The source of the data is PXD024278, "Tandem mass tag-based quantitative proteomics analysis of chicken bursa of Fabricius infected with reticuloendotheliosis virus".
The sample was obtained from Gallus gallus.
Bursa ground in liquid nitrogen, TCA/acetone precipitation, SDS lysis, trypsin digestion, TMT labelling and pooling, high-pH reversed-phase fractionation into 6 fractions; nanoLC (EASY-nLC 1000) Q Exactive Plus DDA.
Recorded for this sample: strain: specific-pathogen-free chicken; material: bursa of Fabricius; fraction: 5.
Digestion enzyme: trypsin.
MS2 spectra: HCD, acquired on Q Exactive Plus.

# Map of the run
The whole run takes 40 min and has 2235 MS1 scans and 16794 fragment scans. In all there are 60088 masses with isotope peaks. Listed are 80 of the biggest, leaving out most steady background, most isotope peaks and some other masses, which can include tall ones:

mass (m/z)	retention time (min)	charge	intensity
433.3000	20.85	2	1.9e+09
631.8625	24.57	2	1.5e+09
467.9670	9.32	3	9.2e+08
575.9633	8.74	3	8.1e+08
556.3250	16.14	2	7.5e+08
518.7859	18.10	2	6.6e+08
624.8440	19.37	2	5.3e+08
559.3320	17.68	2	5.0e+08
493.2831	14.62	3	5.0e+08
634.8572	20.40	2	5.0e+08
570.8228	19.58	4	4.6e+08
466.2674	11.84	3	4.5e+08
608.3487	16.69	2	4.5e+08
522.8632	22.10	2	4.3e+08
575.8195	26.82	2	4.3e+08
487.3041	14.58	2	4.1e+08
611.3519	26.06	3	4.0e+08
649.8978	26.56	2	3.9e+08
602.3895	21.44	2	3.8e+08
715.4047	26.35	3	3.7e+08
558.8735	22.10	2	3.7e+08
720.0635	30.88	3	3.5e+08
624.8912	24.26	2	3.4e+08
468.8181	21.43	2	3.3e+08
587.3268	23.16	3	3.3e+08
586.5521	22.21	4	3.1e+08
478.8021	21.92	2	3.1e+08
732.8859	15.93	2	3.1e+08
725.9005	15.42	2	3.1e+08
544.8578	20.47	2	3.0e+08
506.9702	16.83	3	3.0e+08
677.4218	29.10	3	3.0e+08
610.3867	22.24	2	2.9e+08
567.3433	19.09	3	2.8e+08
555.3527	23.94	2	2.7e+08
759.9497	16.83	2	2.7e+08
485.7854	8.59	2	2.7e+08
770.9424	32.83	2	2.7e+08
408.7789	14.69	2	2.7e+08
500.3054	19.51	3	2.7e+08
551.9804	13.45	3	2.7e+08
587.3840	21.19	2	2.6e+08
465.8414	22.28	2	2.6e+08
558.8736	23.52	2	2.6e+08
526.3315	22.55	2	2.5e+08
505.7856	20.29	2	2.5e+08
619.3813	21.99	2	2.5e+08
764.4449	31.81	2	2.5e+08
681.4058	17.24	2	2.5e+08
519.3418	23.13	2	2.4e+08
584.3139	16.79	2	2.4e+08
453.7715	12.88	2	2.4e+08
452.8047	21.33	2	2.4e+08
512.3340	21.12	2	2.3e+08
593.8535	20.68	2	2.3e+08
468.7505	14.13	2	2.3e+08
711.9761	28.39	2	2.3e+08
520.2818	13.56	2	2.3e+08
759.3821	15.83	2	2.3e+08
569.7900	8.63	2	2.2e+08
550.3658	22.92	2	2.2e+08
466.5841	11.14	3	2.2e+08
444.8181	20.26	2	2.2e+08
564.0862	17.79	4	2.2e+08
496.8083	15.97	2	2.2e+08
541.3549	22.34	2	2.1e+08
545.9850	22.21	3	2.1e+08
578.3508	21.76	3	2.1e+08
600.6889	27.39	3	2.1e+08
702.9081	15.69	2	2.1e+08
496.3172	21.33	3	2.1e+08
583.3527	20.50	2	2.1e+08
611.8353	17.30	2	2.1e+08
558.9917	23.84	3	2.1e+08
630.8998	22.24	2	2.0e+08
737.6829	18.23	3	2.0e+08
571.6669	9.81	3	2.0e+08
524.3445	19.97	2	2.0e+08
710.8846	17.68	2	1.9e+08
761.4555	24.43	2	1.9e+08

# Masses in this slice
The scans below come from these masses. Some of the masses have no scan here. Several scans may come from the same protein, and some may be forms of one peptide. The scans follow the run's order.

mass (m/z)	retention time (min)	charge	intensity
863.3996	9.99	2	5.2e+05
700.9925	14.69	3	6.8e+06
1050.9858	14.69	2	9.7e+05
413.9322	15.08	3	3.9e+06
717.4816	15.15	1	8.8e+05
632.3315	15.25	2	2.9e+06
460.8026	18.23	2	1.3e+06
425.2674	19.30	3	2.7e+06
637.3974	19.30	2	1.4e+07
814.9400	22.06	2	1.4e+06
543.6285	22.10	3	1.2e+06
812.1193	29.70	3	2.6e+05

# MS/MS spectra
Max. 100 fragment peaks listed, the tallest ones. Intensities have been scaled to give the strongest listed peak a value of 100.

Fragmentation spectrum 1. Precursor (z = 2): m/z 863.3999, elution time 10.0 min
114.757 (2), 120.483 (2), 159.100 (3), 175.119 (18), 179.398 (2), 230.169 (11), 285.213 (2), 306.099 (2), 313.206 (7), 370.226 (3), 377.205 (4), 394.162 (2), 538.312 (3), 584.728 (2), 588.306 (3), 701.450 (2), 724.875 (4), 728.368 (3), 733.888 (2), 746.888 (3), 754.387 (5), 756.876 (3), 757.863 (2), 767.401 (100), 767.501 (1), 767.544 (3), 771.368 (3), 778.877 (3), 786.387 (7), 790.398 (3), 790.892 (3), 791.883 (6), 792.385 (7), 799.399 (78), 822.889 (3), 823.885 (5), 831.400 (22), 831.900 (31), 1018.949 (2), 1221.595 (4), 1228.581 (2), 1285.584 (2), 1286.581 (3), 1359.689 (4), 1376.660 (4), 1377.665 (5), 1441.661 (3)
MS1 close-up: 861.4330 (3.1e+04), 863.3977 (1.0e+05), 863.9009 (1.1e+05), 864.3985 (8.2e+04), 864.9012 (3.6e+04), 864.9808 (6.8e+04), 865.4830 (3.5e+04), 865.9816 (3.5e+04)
Peptide call: none found

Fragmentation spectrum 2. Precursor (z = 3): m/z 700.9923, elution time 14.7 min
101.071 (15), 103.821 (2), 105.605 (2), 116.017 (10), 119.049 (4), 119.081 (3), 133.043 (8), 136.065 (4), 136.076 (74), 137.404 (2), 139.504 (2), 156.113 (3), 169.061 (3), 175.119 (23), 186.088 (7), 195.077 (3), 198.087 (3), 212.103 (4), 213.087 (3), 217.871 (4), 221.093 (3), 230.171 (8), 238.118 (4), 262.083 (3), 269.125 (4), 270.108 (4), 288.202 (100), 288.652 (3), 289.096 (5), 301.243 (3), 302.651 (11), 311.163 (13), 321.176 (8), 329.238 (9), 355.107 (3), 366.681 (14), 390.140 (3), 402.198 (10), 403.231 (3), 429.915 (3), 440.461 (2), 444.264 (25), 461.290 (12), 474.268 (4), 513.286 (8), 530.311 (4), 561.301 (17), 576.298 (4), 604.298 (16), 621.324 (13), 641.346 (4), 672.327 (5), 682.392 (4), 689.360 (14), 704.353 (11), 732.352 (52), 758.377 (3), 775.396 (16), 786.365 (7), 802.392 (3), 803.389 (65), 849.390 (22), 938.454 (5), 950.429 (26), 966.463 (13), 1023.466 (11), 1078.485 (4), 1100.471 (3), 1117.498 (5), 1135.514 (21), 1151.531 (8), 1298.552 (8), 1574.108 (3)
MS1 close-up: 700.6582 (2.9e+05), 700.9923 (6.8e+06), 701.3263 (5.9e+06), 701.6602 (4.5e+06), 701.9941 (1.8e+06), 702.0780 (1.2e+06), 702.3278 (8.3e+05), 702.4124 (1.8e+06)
Peptide call: (+229.16)-VDC(+57.02)QAYGQTC(+57.02)QSADIR
Chance of being right: 99%
Source protein: DnaJ homolog subfamily C member 10 (DNAJC10, A0A8V0ZPK3)
Ions assigned:
immonium Q 101.071
immonium C(cam) 133.043
immonium Y 136.076
y1 175.119
int GQ 186.088
int YG 221.093
intact tag 230.171
int TC(+57.02) 262.083
y2 288.202
int C(+57.02)Q 289.096
a1 301.243
b1 329.238
y3 403.231
b2 444.264
y4 474.268
y5 561.301
a3 576.298
b3 604.298
y6-NH3 672.327
y6 689.360
a4 704.353
b4 732.352
a5 775.396
b5-NH3 786.365
b5 803.389
y7 849.390
a6 938.454
y8 950.429
b6 966.463
b7 1023.466
y9 1078.485
y10-H2O 1117.498
y10 1135.514
b8 1151.531

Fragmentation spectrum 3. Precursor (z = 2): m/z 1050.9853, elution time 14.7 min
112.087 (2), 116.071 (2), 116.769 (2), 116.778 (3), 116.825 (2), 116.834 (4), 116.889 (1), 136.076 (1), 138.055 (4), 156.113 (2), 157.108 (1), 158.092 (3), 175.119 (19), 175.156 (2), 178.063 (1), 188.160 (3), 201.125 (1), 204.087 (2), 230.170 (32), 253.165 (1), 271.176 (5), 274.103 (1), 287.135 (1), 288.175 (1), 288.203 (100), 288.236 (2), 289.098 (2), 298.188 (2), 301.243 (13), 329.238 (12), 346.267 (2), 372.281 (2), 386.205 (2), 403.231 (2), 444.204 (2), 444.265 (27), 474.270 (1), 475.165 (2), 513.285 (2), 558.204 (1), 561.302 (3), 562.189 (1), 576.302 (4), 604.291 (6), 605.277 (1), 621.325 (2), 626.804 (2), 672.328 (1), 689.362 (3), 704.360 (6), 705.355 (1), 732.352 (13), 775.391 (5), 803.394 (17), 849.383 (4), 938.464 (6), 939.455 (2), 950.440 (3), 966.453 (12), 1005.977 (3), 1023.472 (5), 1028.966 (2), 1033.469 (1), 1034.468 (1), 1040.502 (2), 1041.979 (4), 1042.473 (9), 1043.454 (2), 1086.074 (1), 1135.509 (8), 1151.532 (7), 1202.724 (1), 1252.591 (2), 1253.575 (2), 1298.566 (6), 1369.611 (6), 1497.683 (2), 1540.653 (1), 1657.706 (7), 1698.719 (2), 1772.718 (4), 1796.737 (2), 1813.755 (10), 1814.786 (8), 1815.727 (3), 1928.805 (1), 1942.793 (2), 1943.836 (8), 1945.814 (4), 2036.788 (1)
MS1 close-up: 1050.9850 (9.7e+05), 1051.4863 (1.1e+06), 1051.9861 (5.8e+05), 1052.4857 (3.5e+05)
Same neutral mass as scan 2, in a different charge state and at about the same time. Shared peaks include that scan's y2, y3, y4, y5, y6, y7, y8 and y10.
Peptide call: (+229.16)-VDC(+57.02)QAYGQTC(+57.02)QSADIR
Chance of being right: 99%
Source protein: DnaJ homolog subfamily C member 10 (DNAJC10, A0A8V0ZPK3)
Ions assigned:
immonium R-NH3 112.087
immonium Y 136.076
y1-H2O 157.108
y1-NH3 158.092
y1 175.119
intact tag 230.170
y2-NH3 271.176
int SAD 274.103
int GQT 287.135
y2 288.203
int C(+57.02)Q 289.098
a1 301.243
b1 329.238
y3-NH3 386.205
y3 403.231
b2 444.265
y4 474.270
y5 561.302
a3 576.302
b3 604.291
y6-NH3 672.328
y6 689.362
a4 704.360
b4 732.352
a5 775.391
b5 803.394
y7 849.383
a6 938.464
y8 950.440
b6 966.453
b7 1023.472
prec-H2O²⁺ 1041.979
prec-NH3²⁺ 1042.473
y10 1135.509
b8 1151.532
b9 1252.591
y11 1298.566
y12 1369.611
y13 1497.683
b11 1540.653
y14 1657.706
b13 1698.719
y15 1772.718
b14-NH3 1796.737
b14 1813.755

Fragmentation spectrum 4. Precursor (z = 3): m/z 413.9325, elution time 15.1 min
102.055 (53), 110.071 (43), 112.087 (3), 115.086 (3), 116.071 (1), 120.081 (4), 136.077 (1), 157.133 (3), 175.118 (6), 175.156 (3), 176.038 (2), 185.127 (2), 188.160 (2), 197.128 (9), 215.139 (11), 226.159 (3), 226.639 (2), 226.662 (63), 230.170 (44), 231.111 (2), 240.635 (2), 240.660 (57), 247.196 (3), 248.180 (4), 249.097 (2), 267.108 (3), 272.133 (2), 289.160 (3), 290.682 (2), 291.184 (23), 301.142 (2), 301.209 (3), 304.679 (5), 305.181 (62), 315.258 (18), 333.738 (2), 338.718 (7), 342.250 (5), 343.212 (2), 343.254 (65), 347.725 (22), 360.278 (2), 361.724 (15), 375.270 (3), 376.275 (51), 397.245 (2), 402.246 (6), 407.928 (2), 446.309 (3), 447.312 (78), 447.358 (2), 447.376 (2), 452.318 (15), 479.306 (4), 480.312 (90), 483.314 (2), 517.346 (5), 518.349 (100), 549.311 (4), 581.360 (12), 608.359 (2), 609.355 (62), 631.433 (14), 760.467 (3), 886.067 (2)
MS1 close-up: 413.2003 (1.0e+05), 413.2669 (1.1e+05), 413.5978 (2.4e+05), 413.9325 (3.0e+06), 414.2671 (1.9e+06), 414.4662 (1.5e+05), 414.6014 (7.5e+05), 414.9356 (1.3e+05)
Peptide call: (+229.16)-LHEIAAK(+229.16)
Chance of being right: 99%
Source protein: WD repeat-containing protein 76 (WDR76, A0A8V0YP32)
Ions assigned:
immonium E 102.055
immonium H 110.071
int IA-CO 157.133
int IA 185.127
intact tag 230.170
b2²⁺ 240.660
int HE-H2O 249.097
int HE 267.108
b3²⁺ 305.181
a1 315.258
b1 343.254
b4²⁺ 361.724
y1 376.275
b5²⁺ 397.245
prec-H2O³⁺ 407.928
y2 447.312
a2 452.318
b2 480.312
y3 518.349
a3 581.360
b3 609.355
y4 631.433

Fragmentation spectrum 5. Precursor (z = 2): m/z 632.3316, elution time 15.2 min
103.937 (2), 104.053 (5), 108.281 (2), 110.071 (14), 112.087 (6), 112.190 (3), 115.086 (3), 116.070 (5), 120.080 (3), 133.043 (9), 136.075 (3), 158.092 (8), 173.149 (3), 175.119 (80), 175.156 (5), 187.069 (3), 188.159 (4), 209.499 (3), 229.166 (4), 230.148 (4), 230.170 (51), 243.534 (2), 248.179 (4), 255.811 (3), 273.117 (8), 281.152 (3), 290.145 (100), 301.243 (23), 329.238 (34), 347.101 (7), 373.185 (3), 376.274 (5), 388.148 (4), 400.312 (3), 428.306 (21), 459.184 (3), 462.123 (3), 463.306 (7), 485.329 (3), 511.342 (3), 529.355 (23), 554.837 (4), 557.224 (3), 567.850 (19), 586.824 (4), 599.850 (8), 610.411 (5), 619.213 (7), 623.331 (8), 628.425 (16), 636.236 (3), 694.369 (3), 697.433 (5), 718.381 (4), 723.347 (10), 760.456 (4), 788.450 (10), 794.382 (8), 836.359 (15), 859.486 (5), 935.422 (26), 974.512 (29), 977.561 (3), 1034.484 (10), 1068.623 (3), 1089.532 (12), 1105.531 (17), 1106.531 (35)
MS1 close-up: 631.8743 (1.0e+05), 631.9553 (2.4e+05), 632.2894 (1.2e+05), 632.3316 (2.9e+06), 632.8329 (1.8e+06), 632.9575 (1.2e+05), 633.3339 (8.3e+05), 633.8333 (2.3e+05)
Peptide call: (+229.16)-VVTVC(+57.02)ADDR
Chance of being right: 99%
Source protein: WD repeat-containing protein 76 (WDR76, A0A8V0YP32)
Ions assigned:
immonium R-NH3 112.087
immonium C(cam) 133.043
y1-NH3 158.092
y1 175.119
int AD 187.069
intact tag 230.170
y2-NH3 273.117
y2 290.145
a1 301.243
b1 329.238
int C(+57.02)AD 347.101
y3-NH3 388.148
a2 400.312
b2 428.306
y4-NH3 459.184
b3-H2O 511.342
b3 529.355
b4-H2O 610.411
y5-NH3 619.213
prec-H2O²⁺ 623.331
b4 628.425
y5 636.236
a5 760.456
b5 788.450
y7 836.359
b6 859.486
y8 935.422
b7 974.512
b8 1089.532

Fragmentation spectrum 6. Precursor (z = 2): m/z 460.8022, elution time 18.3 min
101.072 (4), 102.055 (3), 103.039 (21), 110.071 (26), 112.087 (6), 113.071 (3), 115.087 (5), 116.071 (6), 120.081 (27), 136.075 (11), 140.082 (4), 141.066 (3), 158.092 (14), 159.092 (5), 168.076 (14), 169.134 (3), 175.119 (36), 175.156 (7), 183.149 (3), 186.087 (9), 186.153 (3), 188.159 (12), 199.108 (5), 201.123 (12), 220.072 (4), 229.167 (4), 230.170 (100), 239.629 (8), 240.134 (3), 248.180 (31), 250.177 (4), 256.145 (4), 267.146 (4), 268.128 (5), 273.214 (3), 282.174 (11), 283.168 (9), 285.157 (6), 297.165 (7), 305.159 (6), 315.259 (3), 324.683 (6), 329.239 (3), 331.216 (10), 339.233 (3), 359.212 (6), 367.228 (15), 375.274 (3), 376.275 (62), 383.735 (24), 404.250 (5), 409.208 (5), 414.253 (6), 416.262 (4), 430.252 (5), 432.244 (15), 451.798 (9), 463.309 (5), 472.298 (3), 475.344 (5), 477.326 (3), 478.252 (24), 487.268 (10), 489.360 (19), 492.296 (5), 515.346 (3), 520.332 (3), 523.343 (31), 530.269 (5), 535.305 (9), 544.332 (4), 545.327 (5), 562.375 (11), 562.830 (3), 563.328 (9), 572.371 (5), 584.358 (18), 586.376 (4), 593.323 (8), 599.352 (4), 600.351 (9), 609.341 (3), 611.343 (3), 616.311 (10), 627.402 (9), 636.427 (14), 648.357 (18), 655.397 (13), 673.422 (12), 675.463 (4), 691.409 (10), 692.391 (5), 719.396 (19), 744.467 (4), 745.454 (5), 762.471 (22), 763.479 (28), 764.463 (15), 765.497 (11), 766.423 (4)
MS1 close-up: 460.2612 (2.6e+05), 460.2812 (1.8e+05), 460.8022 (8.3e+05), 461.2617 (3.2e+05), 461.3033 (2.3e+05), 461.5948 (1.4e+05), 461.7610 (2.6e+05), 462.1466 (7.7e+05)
Peptide call: not identified

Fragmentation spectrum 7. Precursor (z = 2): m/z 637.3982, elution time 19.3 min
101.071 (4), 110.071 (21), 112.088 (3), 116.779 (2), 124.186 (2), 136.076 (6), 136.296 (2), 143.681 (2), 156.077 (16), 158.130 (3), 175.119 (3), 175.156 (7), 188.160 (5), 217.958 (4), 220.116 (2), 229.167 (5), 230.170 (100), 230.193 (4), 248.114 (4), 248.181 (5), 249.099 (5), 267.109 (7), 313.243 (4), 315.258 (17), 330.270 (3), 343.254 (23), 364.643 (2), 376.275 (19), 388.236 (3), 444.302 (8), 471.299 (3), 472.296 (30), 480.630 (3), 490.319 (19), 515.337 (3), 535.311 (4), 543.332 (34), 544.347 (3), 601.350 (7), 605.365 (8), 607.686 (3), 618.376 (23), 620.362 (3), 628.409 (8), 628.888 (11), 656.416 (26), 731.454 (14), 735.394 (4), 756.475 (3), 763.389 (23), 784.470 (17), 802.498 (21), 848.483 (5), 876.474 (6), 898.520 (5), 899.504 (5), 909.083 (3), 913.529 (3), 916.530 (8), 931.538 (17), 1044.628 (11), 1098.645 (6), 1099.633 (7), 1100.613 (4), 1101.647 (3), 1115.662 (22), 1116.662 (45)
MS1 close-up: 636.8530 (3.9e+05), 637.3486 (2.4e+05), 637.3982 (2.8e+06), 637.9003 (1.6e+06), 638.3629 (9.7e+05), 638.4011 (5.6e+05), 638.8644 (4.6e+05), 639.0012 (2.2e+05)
Peptide call: (+229.16)-LEAIQNK(+229.16)
Chance of being right: 99%
Source protein: DnaJ homolog subfamily C member 10 (DNAJC10, A0A8V0ZPK3)
Ions assigned:
immonium Q 101.071
intact tag 230.170
a1 315.258
b1 343.254
y1 376.275
a2 444.302
b2 472.296
y2 490.319
a3 515.337
b3 543.332
y3-NH3 601.350
y3 618.376
prec-NH3²⁺ 628.888
b4 656.416
y4 731.454
a5 756.475
b5 784.470
y5 802.498
b6 898.520
y6-H2O 913.529
y6 931.538

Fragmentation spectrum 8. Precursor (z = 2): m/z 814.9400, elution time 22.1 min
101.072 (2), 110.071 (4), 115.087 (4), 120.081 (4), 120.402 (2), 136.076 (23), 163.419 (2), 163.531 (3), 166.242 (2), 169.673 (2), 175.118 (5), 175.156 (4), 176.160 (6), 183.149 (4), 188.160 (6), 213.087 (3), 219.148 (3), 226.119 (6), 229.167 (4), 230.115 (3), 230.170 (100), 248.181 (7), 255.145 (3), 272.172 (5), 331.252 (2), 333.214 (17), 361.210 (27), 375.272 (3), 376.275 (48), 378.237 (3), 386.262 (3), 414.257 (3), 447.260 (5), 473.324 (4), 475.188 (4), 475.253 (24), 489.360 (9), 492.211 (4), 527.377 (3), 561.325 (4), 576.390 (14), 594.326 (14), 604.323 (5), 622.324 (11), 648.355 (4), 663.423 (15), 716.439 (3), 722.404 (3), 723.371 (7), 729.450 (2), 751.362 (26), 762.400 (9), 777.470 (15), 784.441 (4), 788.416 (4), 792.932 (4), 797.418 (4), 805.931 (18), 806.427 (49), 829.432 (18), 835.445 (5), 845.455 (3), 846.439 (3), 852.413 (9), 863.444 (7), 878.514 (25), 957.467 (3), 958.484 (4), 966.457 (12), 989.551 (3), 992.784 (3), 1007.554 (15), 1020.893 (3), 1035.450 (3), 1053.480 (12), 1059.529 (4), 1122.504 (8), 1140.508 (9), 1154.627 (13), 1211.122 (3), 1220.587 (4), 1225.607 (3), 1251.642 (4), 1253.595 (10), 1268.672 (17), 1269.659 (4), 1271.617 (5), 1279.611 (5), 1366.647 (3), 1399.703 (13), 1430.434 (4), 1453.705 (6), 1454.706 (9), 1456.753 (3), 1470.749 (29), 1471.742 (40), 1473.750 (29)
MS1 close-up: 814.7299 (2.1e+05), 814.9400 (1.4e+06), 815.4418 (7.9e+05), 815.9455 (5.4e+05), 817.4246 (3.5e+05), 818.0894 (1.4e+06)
Peptide call: (+229.16)-MNFETNSSLK(+229.16)
Chance of being right: 99%
Source protein: Ubiquitin carboxyl-terminal hydrolase (UCHL3, A0A8V0X8W4)
Ions assigned:
immonium F 120.081
intact tag 230.170
a1 333.214
b1 361.210
y1 376.275
a2 447.260
b2 475.253
y2 489.360
int NFET 492.211
y3 576.390
a3 594.326
b3 622.324
y4 663.423
a4 723.371
b4 751.362
y5 777.470
prec-H2O²⁺ 805.931
prec-NH3²⁺ 806.427
b5 852.413
y6 878.514
b6 966.457
y7-H2O 989.551
y7 1007.554
b7 1053.480
b8-H2O 1122.504
b8 1140.508
y8 1154.627
a9 1225.607
y9-NH3 1251.642
b9 1253.595
y9 1268.672

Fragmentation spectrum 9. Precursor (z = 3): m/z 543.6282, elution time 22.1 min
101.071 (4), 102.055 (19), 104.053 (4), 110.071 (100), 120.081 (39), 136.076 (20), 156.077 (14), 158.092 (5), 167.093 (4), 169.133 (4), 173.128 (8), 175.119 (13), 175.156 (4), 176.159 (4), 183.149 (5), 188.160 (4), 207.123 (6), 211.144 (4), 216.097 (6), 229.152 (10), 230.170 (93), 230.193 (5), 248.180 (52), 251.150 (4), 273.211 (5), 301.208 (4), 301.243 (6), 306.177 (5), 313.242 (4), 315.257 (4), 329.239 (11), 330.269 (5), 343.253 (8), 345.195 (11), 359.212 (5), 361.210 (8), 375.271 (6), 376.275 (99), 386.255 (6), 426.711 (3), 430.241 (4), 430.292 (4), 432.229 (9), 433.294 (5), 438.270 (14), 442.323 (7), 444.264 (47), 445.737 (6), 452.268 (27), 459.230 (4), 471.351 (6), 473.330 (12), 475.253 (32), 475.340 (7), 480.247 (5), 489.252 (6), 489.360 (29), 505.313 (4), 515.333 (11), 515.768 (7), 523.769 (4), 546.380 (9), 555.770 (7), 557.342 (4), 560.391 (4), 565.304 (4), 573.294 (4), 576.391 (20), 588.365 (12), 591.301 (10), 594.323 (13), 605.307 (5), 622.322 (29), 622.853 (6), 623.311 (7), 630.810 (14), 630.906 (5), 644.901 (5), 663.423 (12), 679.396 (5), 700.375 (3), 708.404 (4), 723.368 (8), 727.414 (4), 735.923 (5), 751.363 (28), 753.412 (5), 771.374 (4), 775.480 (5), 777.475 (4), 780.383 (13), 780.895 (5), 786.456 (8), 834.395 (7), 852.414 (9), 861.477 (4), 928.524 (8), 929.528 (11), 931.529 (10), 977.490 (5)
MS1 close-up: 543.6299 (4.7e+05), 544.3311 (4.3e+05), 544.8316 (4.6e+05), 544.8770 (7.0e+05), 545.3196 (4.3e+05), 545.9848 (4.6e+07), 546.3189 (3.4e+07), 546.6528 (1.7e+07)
Same neutral mass as scan 8, in a different charge state and at about the same time. Shared peaks include scan 8's b2, b3, b4, b5, y1, y2, y3 and y4.
Peptide call: (+229.16)-MNFETNSSLK(+229.16)
Chance of being right: 99%
Source protein: Ubiquitin carboxyl-terminal hydrolase (UCHL3, A0A8V0X8W4)
Ions assigned:
immonium E 102.055
immonium M 104.053
immonium F 120.081
intact tag 230.170
b1 361.210
y1 376.275
y2-H2O 471.351
b2 475.253
y2 489.360
y3 576.391
a3 594.323
b3 622.322
y4 663.423
a4 723.368
b4 751.363
b5-H2O 834.395
b5 852.414

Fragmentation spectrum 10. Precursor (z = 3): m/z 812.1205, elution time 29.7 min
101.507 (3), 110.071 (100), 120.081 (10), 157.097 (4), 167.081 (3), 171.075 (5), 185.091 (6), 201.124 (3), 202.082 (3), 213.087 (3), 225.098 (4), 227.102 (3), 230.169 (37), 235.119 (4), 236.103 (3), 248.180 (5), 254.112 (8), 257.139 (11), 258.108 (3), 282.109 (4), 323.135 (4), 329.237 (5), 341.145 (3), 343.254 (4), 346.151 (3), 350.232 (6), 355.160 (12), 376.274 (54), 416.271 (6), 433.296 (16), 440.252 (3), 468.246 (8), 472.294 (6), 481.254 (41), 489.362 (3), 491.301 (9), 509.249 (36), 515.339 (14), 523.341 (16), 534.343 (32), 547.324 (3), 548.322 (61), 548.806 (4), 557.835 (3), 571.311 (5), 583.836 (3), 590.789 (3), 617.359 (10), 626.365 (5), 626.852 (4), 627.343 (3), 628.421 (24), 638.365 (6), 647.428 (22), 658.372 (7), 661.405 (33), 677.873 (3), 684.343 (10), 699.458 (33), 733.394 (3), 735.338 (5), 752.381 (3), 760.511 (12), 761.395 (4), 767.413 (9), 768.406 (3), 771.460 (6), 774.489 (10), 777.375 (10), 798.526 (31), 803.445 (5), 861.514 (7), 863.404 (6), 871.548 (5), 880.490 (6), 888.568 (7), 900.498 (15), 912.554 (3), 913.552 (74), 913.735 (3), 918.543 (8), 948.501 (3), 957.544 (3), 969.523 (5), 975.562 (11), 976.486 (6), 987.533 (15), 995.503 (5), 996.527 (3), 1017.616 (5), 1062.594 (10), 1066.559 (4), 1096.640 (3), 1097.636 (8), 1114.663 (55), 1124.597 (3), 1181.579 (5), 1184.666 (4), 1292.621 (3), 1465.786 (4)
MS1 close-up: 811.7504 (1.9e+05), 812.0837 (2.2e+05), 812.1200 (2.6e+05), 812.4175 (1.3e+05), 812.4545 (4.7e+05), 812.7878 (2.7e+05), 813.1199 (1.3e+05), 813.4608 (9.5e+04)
Peptide call: (+229.16)-VSVLAVDPSSSTSGGSLLGDK(+229.16)
Chance of being right: 99%
Source protein: Metabolism of cobalamin associated A (A0A8V0XVE2)
Ions assigned:
int SGG 202.082
intact tag 230.169
b1 329.237
y1 376.274
b2 416.271
y2 491.301
b3 515.339
y3 548.322
b4 628.421
y4 661.405
b5 699.458
y14²⁺ 761.395
y5 774.489
b6 798.526
y6 861.514
b7 913.552
y7 918.543
y8 975.562
y9 1062.594
b9 1097.636
b10 1184.666
Likely also present: (+229.16)-IEWLESHQDADIEDFK(+229.16) (3+), giving b2 472.294, y2 523.341, y3 638.365, b3 658.372, y4 767.413, b4 771.460, y5 880.490, b5 900.498, b6 987.533, y7 1066.559, y8 1181.579

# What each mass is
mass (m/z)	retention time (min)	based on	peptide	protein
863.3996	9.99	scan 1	unknown	-
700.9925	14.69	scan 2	(+229.16)-VDC(+57.02)QAYGQTC(+57.02)QSADIR	DNAJC10
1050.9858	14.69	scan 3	(+229.16)-VDC(+57.02)QAYGQTC(+57.02)QSADIR	DNAJC10
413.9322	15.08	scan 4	(+229.16)-LHEIAAK(+229.16)	WDR76
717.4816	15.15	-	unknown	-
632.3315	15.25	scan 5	(+229.16)-VVTVC(+57.02)ADDR	WDR76
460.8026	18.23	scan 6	unknown	-
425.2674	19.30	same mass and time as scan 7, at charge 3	(+229.16)-LEAIQNK(+229.16)	DNAJC10
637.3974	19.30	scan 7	(+229.16)-LEAIQNK(+229.16)	DNAJC10
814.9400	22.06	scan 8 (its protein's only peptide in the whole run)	(+229.16)-MNFETNSSLK(+229.16)	UCHL3 (rests on one peptide)
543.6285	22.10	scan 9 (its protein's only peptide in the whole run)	(+229.16)-MNFETNSSLK(+229.16)	UCHL3 (rests on one peptide)
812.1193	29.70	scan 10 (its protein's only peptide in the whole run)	(+229.16)-VSVLAVDPSSSTSGGSLLGDK(+229.16)	Metabolism of cobalamin associated A (A0A8V0XVE2) (rests on one peptide)

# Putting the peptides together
- Scans 2, 3 and 7: 2 peptides of DnaJ homolog subfamily C member 10 (DNAJC10, A0A8V0ZPK3). These scans cover residues 738-753 and 791-797 of its 809 residues.
- Scans 4 and 5: 2 peptides of WD repeat-containing protein 76 (WDR76, A0A8V0YP32). These scans cover residues 151-157 and 465-473 of its 577 residues.